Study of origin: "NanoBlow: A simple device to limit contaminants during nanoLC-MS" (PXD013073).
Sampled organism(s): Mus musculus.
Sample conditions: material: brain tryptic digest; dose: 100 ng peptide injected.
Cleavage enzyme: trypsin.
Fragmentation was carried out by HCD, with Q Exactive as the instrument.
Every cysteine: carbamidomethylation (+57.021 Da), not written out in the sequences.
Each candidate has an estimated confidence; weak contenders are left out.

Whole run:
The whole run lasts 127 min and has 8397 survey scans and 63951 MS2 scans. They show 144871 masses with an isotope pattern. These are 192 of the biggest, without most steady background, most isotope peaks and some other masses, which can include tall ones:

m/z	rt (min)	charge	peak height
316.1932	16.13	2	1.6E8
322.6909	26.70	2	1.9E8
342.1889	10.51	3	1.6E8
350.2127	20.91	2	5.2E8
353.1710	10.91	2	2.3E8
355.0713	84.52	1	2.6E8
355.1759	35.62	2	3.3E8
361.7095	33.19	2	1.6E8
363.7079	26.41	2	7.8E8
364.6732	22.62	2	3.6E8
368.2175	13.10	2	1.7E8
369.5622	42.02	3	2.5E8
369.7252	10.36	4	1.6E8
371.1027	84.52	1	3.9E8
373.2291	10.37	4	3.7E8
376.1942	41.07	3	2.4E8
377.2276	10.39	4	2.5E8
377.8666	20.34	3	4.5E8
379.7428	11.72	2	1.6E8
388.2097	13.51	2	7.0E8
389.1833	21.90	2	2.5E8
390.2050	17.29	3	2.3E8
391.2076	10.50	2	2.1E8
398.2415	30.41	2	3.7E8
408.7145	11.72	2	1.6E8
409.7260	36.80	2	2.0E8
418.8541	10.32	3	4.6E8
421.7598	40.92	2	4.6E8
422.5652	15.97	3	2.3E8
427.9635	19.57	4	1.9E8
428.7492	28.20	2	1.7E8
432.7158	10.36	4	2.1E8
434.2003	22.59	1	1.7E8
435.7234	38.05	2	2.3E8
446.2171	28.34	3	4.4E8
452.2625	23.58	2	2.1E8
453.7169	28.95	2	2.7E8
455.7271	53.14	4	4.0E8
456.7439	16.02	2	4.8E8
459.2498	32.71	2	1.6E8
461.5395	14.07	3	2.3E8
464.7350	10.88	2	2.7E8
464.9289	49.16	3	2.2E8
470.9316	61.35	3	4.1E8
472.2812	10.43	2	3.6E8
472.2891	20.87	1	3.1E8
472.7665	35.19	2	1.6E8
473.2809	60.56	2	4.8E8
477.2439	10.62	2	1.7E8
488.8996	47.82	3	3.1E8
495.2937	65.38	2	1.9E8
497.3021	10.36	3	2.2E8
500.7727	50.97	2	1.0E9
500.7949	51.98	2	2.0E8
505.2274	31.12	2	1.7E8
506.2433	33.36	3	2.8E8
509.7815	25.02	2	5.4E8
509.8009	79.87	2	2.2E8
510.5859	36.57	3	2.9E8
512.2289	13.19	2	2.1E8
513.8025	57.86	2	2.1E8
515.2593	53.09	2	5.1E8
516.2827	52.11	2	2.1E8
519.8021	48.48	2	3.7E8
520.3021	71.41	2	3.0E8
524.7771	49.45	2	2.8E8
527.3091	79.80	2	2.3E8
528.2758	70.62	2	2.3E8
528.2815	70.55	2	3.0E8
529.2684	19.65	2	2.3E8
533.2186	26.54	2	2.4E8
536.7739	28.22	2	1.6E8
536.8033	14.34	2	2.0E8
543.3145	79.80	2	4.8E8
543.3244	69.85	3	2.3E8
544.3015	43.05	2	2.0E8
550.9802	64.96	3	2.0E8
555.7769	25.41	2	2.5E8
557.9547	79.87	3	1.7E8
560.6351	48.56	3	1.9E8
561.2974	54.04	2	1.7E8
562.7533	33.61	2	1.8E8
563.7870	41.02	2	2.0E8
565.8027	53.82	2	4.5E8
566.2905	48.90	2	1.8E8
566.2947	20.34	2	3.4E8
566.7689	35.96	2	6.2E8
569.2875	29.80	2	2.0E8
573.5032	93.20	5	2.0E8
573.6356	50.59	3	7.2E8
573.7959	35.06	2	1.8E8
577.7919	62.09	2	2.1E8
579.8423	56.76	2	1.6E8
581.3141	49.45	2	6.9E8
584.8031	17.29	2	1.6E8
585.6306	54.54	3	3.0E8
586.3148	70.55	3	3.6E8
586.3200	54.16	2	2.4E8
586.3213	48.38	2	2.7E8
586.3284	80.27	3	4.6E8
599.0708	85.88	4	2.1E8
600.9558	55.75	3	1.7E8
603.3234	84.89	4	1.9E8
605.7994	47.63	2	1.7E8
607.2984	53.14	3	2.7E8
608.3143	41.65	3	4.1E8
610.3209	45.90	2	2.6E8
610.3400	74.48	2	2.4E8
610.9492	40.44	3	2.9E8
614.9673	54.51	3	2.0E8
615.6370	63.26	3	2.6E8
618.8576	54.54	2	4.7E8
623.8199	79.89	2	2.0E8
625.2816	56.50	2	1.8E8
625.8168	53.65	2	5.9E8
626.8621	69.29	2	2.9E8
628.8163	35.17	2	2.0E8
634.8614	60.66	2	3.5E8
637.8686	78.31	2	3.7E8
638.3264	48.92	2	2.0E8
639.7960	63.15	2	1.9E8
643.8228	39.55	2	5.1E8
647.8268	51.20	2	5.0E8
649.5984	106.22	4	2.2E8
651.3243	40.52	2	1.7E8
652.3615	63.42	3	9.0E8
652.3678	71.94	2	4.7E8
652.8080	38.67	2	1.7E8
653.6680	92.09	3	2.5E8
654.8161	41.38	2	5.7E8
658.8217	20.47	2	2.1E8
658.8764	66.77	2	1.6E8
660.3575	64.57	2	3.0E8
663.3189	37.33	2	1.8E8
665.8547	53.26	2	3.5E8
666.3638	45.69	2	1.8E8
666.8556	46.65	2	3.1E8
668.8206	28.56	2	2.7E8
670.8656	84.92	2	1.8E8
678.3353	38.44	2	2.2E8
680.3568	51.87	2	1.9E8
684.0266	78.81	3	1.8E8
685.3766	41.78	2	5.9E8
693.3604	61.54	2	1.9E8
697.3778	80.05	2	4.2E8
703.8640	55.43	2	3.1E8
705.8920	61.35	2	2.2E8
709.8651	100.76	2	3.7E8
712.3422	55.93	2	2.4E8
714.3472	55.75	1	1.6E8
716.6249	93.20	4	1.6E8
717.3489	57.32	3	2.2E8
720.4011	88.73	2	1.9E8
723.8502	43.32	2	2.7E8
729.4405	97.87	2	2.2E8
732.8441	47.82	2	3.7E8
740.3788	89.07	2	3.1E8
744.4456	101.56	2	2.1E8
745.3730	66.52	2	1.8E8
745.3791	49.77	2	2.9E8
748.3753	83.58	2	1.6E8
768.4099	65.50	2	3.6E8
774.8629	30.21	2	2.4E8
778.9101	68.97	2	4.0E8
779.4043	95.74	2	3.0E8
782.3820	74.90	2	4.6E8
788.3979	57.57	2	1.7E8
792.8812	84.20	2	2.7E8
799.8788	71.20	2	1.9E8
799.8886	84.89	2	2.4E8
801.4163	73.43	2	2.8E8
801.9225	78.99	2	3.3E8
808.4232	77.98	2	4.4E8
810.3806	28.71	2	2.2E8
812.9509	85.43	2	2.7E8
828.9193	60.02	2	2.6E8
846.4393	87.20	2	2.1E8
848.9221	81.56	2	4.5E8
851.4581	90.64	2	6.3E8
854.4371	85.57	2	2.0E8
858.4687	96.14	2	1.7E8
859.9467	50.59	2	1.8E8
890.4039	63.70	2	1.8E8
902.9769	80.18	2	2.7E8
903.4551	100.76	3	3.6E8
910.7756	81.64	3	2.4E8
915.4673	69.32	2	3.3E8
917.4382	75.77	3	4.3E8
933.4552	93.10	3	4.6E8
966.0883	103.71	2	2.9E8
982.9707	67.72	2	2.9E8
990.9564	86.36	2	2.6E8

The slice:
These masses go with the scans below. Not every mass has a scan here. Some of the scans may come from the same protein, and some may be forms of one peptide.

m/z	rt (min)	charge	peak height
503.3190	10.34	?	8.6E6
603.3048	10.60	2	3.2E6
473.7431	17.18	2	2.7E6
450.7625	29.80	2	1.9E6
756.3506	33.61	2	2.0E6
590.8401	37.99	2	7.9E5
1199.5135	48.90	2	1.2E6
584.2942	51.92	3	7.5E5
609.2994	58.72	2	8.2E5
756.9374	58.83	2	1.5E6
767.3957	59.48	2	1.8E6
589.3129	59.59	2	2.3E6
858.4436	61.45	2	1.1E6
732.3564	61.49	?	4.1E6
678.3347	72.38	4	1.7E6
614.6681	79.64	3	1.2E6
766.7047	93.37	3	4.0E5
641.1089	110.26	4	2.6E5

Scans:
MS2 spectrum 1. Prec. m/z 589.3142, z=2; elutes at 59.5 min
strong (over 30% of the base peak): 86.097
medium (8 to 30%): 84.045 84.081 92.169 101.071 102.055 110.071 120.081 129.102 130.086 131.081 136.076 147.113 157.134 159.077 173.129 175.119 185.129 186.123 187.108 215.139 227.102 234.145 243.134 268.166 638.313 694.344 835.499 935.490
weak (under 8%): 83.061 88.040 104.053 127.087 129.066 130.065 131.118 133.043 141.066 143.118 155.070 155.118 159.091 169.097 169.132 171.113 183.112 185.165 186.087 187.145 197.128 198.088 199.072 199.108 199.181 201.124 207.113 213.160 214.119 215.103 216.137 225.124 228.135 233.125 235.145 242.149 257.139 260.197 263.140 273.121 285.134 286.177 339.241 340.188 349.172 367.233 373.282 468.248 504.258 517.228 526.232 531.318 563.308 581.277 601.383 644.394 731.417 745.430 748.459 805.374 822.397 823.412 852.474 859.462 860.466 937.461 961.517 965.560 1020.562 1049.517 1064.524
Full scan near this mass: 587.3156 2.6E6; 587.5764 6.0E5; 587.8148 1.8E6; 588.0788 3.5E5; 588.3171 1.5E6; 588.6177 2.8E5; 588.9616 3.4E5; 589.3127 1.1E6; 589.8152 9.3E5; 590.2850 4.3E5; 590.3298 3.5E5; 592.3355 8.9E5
Proposed peptides:
* IELQMTLDSK (prob. 99%)
Fragment annotation: immonium L/I = 86.097 | b2 = 243.134 | a2 = 215.139 | y1 = 147.113 | y1-H2O = 129.102 | y2 = 234.145 | immonium E = 102.055 | immonium K-NH3 = 84.081 | immonium E-H2O = 84.045 | y8 = 935.490 | immonium Q = 101.071 | y1-NH3 = 130.086 | y6 = 694.344 | y9 = 1064.524 | y5 = 563.308 | immonium M = 104.053 | immonium D = 88.040 | y7 = 822.397 | b2-H2O = 225.124 | y7-NH3 = 805.374 | y3 = 349.172 | y8²⁺ = 468.248 | y2-H2O = 216.137

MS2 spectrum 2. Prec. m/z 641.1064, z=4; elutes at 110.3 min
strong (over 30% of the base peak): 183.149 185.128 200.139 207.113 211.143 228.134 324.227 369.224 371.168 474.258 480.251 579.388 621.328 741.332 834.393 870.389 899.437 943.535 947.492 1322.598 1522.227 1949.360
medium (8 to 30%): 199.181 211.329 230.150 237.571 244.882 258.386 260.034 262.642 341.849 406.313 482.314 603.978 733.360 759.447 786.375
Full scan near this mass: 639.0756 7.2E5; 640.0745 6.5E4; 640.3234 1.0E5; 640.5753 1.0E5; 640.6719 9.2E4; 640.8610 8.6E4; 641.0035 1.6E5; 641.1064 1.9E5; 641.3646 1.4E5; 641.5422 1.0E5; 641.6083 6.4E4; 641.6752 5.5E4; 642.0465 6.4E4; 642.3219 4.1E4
Proposed peptides:
* ALAPLLLAFVTKPNGALETCSFAR at M+1 (prob. 85%)
Fragment annotation: y12 = 1322.598 | y7 = 870.389 | y6 = 741.332 | b2 = 185.128 | b6 = 579.388 | PLL internal = 324.227 | y6²⁺ = 371.168 | y4 = 480.251 | y16²⁺ = 899.437

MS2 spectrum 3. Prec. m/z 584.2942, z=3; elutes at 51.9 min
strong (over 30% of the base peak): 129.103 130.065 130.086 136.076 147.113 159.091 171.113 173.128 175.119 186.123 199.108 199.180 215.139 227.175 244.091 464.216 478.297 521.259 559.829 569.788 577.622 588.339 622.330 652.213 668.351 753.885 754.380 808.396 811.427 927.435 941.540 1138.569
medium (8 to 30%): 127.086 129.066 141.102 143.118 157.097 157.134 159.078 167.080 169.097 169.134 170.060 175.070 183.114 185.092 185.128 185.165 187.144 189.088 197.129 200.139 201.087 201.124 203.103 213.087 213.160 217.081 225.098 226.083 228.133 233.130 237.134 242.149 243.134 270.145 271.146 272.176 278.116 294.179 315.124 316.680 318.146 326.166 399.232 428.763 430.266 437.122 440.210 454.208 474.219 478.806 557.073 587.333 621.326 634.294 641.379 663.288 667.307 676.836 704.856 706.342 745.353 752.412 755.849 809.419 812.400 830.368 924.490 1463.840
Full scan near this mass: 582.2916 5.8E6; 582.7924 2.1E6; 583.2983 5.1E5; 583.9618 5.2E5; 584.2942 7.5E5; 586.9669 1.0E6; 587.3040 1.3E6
Proposed peptides:
* QN(deam)GNCGYVLRPAIMR at M+1 (prob. 70%)
* QNGN(deam)CGYVLRPAIMR at M+1 (prob. 5%)
* Q(deam)NGNCGYVLRPAIMR at M+1 (prob. 5%)
Fragment annotation, taking the likeliest candidate: immonium Y = 136.076 | y1 = 175.119 | y13²⁺+i = 754.380 | y10²⁺ = 588.339 | y13²⁺ = 753.885 | y9²⁺ = 559.829 | y11²⁺ = 668.351 | y8²⁺ = 478.297 | b2 = 244.091 | y5 = 587.333 | y7²⁺ = 428.763 | b2-H2O = 226.083

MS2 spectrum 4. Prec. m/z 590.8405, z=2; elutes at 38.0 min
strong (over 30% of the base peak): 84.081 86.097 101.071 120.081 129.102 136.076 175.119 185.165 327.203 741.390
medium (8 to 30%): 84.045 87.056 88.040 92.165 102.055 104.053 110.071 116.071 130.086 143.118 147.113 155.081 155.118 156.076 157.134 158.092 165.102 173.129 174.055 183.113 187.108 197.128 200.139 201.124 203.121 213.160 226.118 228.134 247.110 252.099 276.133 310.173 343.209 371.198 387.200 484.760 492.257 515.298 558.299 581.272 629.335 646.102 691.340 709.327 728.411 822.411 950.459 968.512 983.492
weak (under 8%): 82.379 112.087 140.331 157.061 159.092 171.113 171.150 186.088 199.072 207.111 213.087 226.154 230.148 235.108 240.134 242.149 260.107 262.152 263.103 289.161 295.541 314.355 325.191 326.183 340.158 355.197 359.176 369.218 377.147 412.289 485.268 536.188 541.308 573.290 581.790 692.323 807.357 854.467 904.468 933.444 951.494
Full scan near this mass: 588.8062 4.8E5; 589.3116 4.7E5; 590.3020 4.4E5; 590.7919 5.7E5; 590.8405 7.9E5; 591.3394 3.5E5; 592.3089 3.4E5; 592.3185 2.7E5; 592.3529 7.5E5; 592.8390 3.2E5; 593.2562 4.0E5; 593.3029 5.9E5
Proposed peptides:
* VLNLPEKPDR (prob. 99%)
Fragment annotation: immonium L/I = 86.097 | y6 = 741.390 | y1 = 175.119 | b3 = 327.203 | a2 = 185.165 | immonium K-NH3 = 84.081 | immonium E-H2O = 84.045 | b2 = 213.160 | immonium E = 102.055 | y8 = 968.512 | immonium N = 87.056 | y6²⁺ = 371.198 | immonium D = 88.040 | y8²⁺ = 484.760 | y1-NH3 = 158.092 | y4 = 515.298 | b3-NH3 = 310.173 | y3 = 387.200 | y7 = 854.467 | PEK internal = 355.197 | y8-NH3 = 951.494 | immonium R-NH3 = 112.087 | y9²⁺ = 541.308

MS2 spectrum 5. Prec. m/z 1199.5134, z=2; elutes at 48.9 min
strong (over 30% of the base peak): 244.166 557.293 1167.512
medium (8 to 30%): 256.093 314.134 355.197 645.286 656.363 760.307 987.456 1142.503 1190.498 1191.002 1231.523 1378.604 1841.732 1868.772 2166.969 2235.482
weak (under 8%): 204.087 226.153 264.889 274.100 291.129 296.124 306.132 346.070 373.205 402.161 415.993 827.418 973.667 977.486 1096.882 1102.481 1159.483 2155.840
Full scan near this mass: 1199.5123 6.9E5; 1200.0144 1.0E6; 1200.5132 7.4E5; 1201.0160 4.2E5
Proposed peptides:
* DSAQKDDM(ox)IFEDCGNVPSEPK (prob. 99%)
Fragment annotation: y5 = 557.293 | y2 = 244.166 | b10 = 1167.512 | y12 = 1378.604 | p-NH3²⁺ = 1191.002 | b16 = 1841.732 | y9 = 987.456 | b6 = 645.286 | b7 = 760.307 | y6 = 656.363 | b3-H2O = 256.093 | y11 = 1231.523 | y3-H2O = 355.197 | p-H2O²⁺ = 1190.498 | PSE internal = 314.134 | y16 = 1868.772 | b3 = 274.100 | y2-H2O = 226.153 | b4 = 402.161 | y10 = 1102.481 | y8 = 827.418 | PSE-H2O internal = 296.124 | y3 = 373.205

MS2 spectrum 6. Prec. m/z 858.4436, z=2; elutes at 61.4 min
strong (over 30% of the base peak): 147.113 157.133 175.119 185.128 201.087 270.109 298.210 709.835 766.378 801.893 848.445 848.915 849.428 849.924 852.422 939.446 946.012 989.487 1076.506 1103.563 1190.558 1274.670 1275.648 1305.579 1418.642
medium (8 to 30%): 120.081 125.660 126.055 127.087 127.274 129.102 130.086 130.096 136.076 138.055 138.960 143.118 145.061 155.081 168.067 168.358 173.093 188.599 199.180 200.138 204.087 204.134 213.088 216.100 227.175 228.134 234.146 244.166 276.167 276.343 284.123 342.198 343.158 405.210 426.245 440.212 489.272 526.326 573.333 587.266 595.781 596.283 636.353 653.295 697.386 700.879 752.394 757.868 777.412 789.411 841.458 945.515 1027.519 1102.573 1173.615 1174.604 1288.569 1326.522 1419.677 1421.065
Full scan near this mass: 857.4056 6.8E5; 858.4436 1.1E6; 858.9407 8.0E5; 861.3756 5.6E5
Proposed peptides:
* LALLDNHSSEFNVTR (prob. 99%)
Fragment annotation: p-NH3²⁺ = 849.924 | y8 = 939.446 | y11 = 1305.579 | b3 = 298.210 | b2 = 185.128 | y1 = 175.119 | y9 = 1076.506 | p-H2O²⁺ = 849.428 | y13²⁺ = 766.378 | y7 = 852.422 | y12²⁺ = 709.835 | y10 = 1190.558 | y12 = 1418.642 | y14²⁺ = 801.893 | a2 = 157.133 | y11-NH3 = 1288.569 | y10²⁺+i = 596.283 | y10-NH3²⁺ = 587.266 | y5 = 636.353 | y11²⁺ = 653.295 | immonium F = 120.081 | y13-NH3²⁺ = 757.868 | b5 = 526.326 | y10²⁺ = 595.781 | b7 = 777.412 | y4 = 489.272 | y2 = 276.167 | LL internal = 227.175 | LL-CO internal = 199.180 | LDN internal = 343.158

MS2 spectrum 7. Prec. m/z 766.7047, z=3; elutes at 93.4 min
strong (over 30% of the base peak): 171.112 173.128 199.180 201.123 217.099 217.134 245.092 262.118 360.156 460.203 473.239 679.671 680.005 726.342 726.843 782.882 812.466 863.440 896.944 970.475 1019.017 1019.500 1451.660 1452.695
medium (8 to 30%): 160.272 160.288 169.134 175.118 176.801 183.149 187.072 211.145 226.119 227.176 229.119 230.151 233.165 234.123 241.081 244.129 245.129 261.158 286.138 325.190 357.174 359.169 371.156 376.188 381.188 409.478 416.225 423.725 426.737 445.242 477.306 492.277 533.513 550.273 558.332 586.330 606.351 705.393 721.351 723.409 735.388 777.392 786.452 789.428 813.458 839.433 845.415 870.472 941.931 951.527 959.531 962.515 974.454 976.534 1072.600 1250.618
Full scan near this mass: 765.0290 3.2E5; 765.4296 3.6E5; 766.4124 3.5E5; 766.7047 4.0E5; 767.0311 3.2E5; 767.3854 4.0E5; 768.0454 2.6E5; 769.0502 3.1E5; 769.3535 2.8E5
Proposed peptides:
* FNPFDLISDSEAVQEETTKK (prob. 90%)
Fragment annotation: PFD internal = 360.156 | y18²⁺ = 1019.017 | b2 = 262.118 | y18³⁺+i = 680.005 | y16²⁺ = 896.944 | y13 = 1451.660 | y8-NH3²⁺ = 473.239 | y18³⁺ = 679.671 | y13²⁺+i = 726.843 | b2-NH3 = 245.092 | y7 = 863.440 | y17²⁺ = 970.475 | y14²⁺ = 782.882 | y13²⁺ = 726.342 | y15²⁺ = 839.433 | y5 = 606.351 | y8 = 962.515 | y6 = 735.388 | FDL internal = 376.188 | a2 = 234.123 | y4 = 477.306 | y4-H2O²⁺ = 230.151 | b3 = 359.169 | VQE internal = 357.174

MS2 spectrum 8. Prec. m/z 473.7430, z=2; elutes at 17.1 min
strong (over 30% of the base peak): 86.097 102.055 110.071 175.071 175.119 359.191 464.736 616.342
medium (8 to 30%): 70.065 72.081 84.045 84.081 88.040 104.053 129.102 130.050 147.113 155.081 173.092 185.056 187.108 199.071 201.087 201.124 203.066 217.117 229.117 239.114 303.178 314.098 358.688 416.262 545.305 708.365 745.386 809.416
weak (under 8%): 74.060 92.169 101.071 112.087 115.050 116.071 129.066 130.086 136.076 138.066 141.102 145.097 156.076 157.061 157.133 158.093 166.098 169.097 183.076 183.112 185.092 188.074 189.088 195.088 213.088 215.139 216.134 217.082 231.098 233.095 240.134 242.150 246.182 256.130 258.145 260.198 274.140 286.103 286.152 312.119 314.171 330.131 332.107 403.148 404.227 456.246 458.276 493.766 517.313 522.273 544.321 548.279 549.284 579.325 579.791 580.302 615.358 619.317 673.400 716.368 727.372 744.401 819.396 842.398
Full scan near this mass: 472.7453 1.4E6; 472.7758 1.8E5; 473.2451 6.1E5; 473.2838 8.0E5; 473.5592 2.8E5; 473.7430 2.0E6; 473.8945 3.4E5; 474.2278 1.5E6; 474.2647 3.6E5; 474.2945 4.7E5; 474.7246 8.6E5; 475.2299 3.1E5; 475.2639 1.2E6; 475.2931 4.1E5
Proposed peptides:
* HTELQYR (prob. 80%)
* HTELYQR (prob. 5%)
Two adjacent residues could be the other way round.
Fragment annotation, taking the likeliest candidate: immonium H = 110.071 | immonium E = 102.055 | immonium L/I = 86.097 | y1 = 175.119 | p-H2O²⁺ = 464.736 | y6 = 809.416 | immonium E-H2O = 84.045 | b2 = 239.114 | y5 = 708.365 | immonium Q = 101.071 | y1-NH3 = 158.093 | y4 = 579.325 | immonium T = 74.060 | immonium Y = 136.076 | immonium R-NH3 = 112.087
Another precursor seems to contribute: DSEAELQR (2+), giving b2 = 203.066 | y2 = 303.178 | b3 = 332.107 | b4 = 403.148 | y3 = 416.262 | y4 = 545.305 | y5 = 616.342 | y6 = 745.386

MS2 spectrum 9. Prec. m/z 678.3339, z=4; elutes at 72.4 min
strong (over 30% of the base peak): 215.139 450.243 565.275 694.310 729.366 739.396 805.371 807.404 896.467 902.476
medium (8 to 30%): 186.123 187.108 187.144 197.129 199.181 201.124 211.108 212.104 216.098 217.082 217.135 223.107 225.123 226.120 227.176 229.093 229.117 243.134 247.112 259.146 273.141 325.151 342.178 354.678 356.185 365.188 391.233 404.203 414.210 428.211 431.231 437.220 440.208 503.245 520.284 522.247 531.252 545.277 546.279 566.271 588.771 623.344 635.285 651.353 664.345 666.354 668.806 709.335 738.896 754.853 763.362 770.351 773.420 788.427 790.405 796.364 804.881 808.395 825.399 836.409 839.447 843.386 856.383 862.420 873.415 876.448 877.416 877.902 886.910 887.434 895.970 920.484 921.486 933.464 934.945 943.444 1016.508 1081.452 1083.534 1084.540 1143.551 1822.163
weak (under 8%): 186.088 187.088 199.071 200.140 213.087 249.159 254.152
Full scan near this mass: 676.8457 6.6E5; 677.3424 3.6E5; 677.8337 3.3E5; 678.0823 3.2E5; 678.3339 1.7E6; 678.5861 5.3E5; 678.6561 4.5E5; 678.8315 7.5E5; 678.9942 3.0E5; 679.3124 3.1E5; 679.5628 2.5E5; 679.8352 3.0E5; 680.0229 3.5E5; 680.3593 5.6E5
Proposed peptides:
* QPLSHYFINSSHNTYLIEDQFR at M+1 (prob. 90%)
* QPLSHYFIN(deam)SSHNTYLIEDQFR (prob. 5%)
A deamidated peptide is hard to tell from a heavier isotope of the unmodified one.
Fragment annotation, taking the likeliest candidate: y5 = 694.310 | y6 = 807.404 | y13²⁺ = 805.371 | y4 = 565.275 | y3 = 450.243 | y7-H2O = 902.476 | b16-NH3²⁺ = 943.444 | y13-H2O²⁺ = 796.364 | b15-NH3²⁺ = 886.910 | b5-H2O+i = 546.279 | b13-NH3²⁺ = 754.853 | y7+i = 921.486 | b7 = 873.415 | y8+i = 1084.540 | y7 = 920.484 | y14²⁺ = 862.420 | b5-H2O = 545.277 | b14-H2O²⁺ = 804.881 | b6-NH3 = 709.335 | b7-H2O²⁺ = 428.211 | y8 = 1083.534 | b7-NH3 = 856.383 | b13²⁺ = 763.362 | b2 = 226.120 | b6-H2O²⁺ = 354.678 | y6²⁺ = 404.203 | b7²⁺ = 437.220 | b5-H2O²⁺ = 273.141

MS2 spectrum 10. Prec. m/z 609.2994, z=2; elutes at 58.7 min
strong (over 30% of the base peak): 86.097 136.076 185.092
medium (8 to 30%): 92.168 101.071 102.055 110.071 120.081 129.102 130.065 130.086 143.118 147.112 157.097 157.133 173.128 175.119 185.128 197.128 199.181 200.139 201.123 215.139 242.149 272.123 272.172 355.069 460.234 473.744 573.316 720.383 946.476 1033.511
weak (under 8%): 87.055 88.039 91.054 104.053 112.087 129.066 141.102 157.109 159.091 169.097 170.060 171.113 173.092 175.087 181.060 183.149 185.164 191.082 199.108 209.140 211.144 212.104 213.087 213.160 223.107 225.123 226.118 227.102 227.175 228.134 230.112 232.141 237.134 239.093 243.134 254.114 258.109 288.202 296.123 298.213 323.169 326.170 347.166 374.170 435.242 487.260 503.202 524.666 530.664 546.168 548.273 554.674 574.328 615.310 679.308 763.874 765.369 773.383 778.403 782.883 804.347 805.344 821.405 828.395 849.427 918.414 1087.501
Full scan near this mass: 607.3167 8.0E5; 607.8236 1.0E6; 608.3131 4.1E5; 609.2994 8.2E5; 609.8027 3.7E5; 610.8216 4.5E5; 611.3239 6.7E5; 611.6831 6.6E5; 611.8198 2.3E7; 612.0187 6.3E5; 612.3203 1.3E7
Proposed peptides:
* SPSPEFIGMPR (prob. 99%)
Fragment annotation: immonium L/I = 86.097 | b2 = 185.092 | y8 = 946.476 | y1 = 175.119 | a2 = 157.097 | immonium F = 120.081 | immonium E = 102.055 | y8²⁺ = 473.744 | y6 = 720.383 | y4 = 460.234 | y9 = 1033.511 | b3 = 272.123 | y5 = 573.316 | y2 = 272.172 | y7 = 849.427 | b3-H2O = 254.114 | immonium M = 104.053 | immonium R-NH3 = 112.087 | PEF internal = 374.170 | y1-H2O = 157.109

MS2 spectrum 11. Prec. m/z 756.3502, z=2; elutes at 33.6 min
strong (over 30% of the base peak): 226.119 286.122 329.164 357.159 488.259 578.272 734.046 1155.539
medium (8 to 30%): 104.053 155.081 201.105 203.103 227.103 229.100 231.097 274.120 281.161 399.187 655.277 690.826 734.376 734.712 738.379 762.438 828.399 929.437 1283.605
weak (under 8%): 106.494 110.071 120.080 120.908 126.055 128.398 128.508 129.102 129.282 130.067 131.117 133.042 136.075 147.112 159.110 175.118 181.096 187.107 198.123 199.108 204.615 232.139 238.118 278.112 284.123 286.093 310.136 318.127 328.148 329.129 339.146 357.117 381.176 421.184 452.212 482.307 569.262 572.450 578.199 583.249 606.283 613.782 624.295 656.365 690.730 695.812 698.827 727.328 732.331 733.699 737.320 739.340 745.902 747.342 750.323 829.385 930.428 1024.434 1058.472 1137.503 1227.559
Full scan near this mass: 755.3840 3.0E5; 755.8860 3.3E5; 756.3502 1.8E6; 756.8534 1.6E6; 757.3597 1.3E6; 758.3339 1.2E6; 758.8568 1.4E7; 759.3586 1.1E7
Proposed peptides:
* MPGAPETAPGDGAGAGR (prob. 99%)
Fragment annotation: y13 = 1155.539 | b4 = 357.159 | PGA internal = 226.119 | a4 = 329.164 | y6 = 488.259 | y13²⁺ = 578.272 | b3 = 286.122 | y16²⁺ = 690.826 | y10 = 828.399 | y11 = 929.437 | PG internal = 155.081 | b2 = 229.100 | immonium M = 104.053 | y15 = 1283.605 | APET internal = 399.187 | PE internal = 227.103 | ET-CO internal = 203.103 | ET internal = 231.097 | a2 = 201.105 | PET internal = 328.148 | y12 = 1058.472 | y13-H2O²⁺ = 569.262 | y9-H2O = 739.340 | PE-CO internal = 199.108 | y1 = 175.118 | b8-H2O = 737.320 | p-H2O²⁺ = 747.342 | b6 = 583.249 | b4-H2O = 339.146 | PGAPE internal = 452.212 | y14²⁺ = 613.782 | b11 = 1024.434 | y2 = 232.139

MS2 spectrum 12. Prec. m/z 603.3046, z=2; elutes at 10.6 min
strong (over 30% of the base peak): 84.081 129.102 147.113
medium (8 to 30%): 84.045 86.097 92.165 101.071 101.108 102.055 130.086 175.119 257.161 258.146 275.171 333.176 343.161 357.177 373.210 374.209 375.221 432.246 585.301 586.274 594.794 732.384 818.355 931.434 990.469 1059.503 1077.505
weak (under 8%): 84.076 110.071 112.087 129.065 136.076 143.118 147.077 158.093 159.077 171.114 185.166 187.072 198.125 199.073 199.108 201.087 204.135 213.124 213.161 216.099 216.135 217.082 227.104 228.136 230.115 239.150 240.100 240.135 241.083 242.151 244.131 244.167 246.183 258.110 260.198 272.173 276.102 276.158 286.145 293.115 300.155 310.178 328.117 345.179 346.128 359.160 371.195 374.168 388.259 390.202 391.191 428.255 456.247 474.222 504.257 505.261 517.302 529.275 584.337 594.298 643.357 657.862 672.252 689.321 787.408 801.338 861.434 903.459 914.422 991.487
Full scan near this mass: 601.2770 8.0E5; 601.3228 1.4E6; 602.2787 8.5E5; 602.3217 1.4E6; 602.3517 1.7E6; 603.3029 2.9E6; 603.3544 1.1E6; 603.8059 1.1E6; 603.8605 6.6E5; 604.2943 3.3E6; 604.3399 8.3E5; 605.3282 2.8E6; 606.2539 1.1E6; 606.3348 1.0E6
Proposed peptides:
* KSEESQEIQK (prob. 99%)
Fragment annotation: y1-H2O = 129.102 | immonium K-NH3 = 84.081 | y1 = 147.113 | y9 = 1077.505 | immonium L/I = 86.097 | y2-NH3 = 258.146 | immonium Q = 101.071 | y1-NH3 = 130.086 | p-NH3²⁺ = 594.794 | y2 = 275.171 | b7 = 818.355 | y2-H2O = 257.161 | b8 = 931.434 | y8 = 990.469 | immonium E-H2O = 84.045 | a1 = 101.108 | immonium E = 102.055 | b9 = 1059.503 | y6 = 732.384 | y7 = 861.434 | p-H2O²⁺ = 594.298 | b2 = 216.135 | y3 = 388.259 | b6 = 689.321 | b2-H2O = 198.125 | b2-NH3 = 199.108 | b3 = 345.179 | y4 = 517.302 | b7-NH3 = 801.338 | QEI internal = 371.195 | SEE internal = 346.128 | b8-NH3 = 914.422 | SEE-H2O internal = 328.117 | b4 = 474.222

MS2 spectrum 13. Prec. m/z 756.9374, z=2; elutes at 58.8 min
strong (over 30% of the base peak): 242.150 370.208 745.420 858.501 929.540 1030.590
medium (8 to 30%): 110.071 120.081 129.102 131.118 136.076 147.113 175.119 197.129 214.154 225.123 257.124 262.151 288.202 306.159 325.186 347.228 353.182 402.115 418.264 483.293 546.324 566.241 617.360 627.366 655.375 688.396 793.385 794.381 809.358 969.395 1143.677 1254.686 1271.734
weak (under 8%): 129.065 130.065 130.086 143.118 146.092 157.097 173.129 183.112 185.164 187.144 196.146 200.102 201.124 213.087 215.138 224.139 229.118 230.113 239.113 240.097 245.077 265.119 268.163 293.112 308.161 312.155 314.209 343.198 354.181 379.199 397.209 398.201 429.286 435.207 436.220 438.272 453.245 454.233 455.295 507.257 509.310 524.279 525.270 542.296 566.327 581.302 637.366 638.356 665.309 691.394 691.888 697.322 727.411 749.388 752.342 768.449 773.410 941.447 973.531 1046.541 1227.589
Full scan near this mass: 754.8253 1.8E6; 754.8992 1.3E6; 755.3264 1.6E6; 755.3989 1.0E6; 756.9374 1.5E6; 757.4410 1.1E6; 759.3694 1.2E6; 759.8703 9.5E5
Proposed peptides:
* IQQLTALGAAQATVK (prob. 99%)
Fragment annotation: b2 = 242.150 | y8 = 745.420 | b3 = 370.208 | y11 = 1030.590 | y9 = 858.501 | y10 = 929.540 | y12 = 1143.677 | y13 = 1271.734 | b2-NH3 = 225.123 | y1 = 147.113 | y13-H2O²⁺ = 627.366 | a2 = 214.154 | y1-H2O = 129.102 | QQ internal = 257.124 | y7 = 688.396 | b4 = 483.293 | QLT-H2O internal = 325.186 | b3-NH3 = 353.182 | y6 = 617.360 | y3 = 347.228 | y4 = 418.264 | b6 = 655.375 | LT-H2O internal = 197.129 | y5 = 546.324 | y1-NH3 = 130.086 | LT-CO internal = 187.144 | LT internal = 215.138 | b6-H2O = 637.366 | y14-NH3²⁺ = 691.888 | b5-H2O = 566.327 | b6-NH3 = 638.356 | TV internal = 201.124 | a4 = 455.295 | QLT internal = 343.198 | AQ internal = 200.102 | TV-CO internal = 173.129 | b2-H2O = 224.139 | y8-H2O = 727.411 | TV-H2O internal = 183.112 | GA internal = 129.065 | y14-H2O²⁺ = 691.394

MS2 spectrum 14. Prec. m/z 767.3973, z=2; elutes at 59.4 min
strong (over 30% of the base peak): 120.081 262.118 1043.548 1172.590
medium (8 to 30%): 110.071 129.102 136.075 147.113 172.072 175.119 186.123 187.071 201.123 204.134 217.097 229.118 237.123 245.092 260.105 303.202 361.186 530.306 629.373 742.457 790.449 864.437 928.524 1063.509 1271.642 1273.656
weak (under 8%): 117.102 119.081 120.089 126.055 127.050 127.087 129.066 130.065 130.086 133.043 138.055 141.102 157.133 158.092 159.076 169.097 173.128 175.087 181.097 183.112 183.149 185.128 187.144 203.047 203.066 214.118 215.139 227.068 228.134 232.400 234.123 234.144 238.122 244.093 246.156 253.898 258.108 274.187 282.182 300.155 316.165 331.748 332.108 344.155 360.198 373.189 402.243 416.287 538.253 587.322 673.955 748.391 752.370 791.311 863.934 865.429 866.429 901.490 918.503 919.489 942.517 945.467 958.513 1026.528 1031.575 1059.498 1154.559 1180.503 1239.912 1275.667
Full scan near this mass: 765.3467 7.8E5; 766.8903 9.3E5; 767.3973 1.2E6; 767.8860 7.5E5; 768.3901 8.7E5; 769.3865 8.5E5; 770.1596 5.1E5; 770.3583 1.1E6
Proposed peptides:
* GNSDELQCTLLVGK (prob. 90%)
Fragment annotation: y2 = 204.134 | y1-H2O = 129.102 | b2 = 172.072 | y3 = 303.202 | y1 = 147.113 | y2-H2O = 186.123 | y7 = 790.449 | y8 = 918.503 | y4 = 416.287 | immonium C(cam) = 133.043 | y1-NH3 = 130.086 | y11 = 1275.667

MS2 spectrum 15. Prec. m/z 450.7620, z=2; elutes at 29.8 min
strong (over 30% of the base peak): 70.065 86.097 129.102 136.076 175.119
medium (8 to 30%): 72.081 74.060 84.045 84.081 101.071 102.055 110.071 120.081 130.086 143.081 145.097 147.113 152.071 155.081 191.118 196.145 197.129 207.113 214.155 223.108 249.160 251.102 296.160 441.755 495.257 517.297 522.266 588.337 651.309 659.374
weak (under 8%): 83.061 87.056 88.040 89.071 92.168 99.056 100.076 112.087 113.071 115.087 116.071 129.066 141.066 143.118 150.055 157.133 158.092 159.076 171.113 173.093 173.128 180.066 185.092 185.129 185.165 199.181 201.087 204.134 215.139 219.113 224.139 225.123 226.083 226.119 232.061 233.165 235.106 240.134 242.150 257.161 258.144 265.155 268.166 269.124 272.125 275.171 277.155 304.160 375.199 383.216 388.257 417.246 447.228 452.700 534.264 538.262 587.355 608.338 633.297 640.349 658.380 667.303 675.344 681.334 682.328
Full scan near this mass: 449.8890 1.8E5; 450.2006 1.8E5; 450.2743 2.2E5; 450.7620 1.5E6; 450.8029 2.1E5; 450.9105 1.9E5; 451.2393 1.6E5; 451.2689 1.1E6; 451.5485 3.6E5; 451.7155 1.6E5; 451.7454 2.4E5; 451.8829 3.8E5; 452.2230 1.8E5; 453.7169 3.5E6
Proposed peptides:
* QLAAELQK (prob. 99%)
Fragment annotation: immonium L/I = 86.097 | y1-H2O = 129.102 | immonium K-NH3 = 84.081 | p-H2O²⁺ = 441.755 | y1 = 147.113 | immonium E-H2O = 84.045 | a1 = 101.071 | y6 = 659.374 | immonium E = 102.055 | y5 = 588.337 | a2 = 214.155 | y1-NH3 = 130.086 | y4 = 517.297 | b5-H2O = 495.257 | b3-NH3 = 296.160 | y2-NH3 = 258.144 | y3 = 388.257 | b2 = 242.150 | b2-H2O = 224.139 | AAE internal = 272.125 | b2-NH3 = 225.123 | y2 = 275.171 | b6-H2O = 608.338 | y2-H2O = 257.161

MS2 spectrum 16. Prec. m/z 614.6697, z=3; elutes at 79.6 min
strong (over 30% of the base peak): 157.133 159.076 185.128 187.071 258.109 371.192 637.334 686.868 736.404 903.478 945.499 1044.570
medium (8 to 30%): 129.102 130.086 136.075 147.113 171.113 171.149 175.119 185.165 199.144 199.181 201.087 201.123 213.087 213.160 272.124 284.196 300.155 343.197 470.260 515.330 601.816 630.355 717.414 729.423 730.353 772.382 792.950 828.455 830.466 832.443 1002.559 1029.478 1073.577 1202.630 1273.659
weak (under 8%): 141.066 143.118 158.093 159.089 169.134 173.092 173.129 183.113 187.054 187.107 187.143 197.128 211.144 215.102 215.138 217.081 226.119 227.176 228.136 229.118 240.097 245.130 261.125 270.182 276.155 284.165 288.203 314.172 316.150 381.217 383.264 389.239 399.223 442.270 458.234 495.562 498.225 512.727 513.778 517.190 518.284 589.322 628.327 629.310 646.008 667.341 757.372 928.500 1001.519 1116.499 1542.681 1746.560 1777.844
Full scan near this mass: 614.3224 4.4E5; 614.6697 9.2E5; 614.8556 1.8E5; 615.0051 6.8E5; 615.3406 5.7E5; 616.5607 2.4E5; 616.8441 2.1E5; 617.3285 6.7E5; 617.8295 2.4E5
Proposed peptides:
* DAALVVAEAVADKAELEK (prob. 99%)
Fragment annotation: b2 = 187.071 | b3 = 258.109 | a2 = 159.076 | AL-CO internal = 157.133 | y13²⁺ = 686.868 | AL internal = 185.128 | b4 = 371.192 | y8 = 903.478 | y12²⁺ = 637.334 | y14²⁺ = 736.404 | y15²⁺ = 792.950 | VV-CO internal = 171.149 | LV internal = 213.160 | b5 = 470.260 | y1 = 147.113 | VV internal = 199.144 | y12 = 1273.659 | y1-H2O = 129.102 | ALV internal = 284.196 | y10 = 1073.577 | VA internal = 171.113 | AEA internal = 272.124 | y11 = 1202.630 | VAE internal = 300.155 | LV-CO internal = 185.165 | y11²⁺ = 601.816 | y7 = 832.443 | y16²⁺ = 828.455 | y6 = 717.414 | a4 = 343.197 | AE internal = 201.087 | y1-NH3 = 130.086 | y3 = 389.239 | AE-CO internal = 173.092 | y2 = 276.155 | VVAE internal = 399.223 | y5 = 589.322 | AEL internal = 314.172 | VA-CO internal = 143.118 | y12-H2O²⁺ = 628.327 | VVA internal = 270.182 | ALVV internal = 383.264 | y4 = 518.284 | b3-H2O = 240.097

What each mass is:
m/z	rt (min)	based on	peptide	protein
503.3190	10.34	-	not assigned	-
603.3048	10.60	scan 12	KSEESQEIQK	Rock2
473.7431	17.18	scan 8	HTELQYR (uncertain)	Pclo, if the peptide is right
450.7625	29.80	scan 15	QLAAELQK	Pclo
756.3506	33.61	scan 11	MPGAPETAPGDGAGAGR	a variant or close relative of Rock2
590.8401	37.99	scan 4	VLNLPEKPDR	Kbtbd11
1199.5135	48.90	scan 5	DSAQKDDM(ox)IFEDCGNVPSEPK	Atp1b1
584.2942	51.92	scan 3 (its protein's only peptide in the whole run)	QN(deam)GNCGYVLRPAIMR at M+1 (uncertain)	Plcl2 (rests on one peptide)
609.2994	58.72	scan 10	SPSPEFIGMPR	Folh1
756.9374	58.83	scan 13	IQQLTALGAAQATVK	Pfdn5
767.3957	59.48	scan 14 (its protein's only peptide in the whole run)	GNSDELQCTLLVGK	Rimbp2 (rests on one peptide)
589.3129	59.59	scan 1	IELQMTLDSK	Rock2
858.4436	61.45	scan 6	LALLDNHSSEFNVTR	Lonp1
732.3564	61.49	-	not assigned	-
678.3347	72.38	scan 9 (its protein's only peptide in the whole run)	QPLSHYFINSSHNTYLIEDQFR at M+1	Plcl2 (rests on one peptide)
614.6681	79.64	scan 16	DAALVVAEAVADKAELEK	Rangap1
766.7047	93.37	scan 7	FNPFDLISDSEAVQEETTKK	Pclo
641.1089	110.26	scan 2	ALAPLLLAFVTKPNGALETCSFAR at M+1	Rangap1

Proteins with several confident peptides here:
- Scans 1, 11 and 12: 3 peptides of Rho-associated protein kinase 2 (Rock2, P70336) or of its close relatives.
- Scans 2 and 16: 2 peptides of Ran GTPase-activating protein 1 (Rangap1, P46061). These scans cover residues 308-325 and 556-579 of its 589 residues.
- Scans 3 and 9: 2 peptides of Inactive phospholipase C-like protein 2 (Plcl2, Q8K394). These scans cover residues 431-452 and 721-735 of its 1128 residues.
- Scans 7 and 15: 2 peptides of Protein piccolo (Pclo, Q9QYX7). These scans cover residues 170-189 and 4551-4558 of its 5068 residues. Scan 8 may belong here too.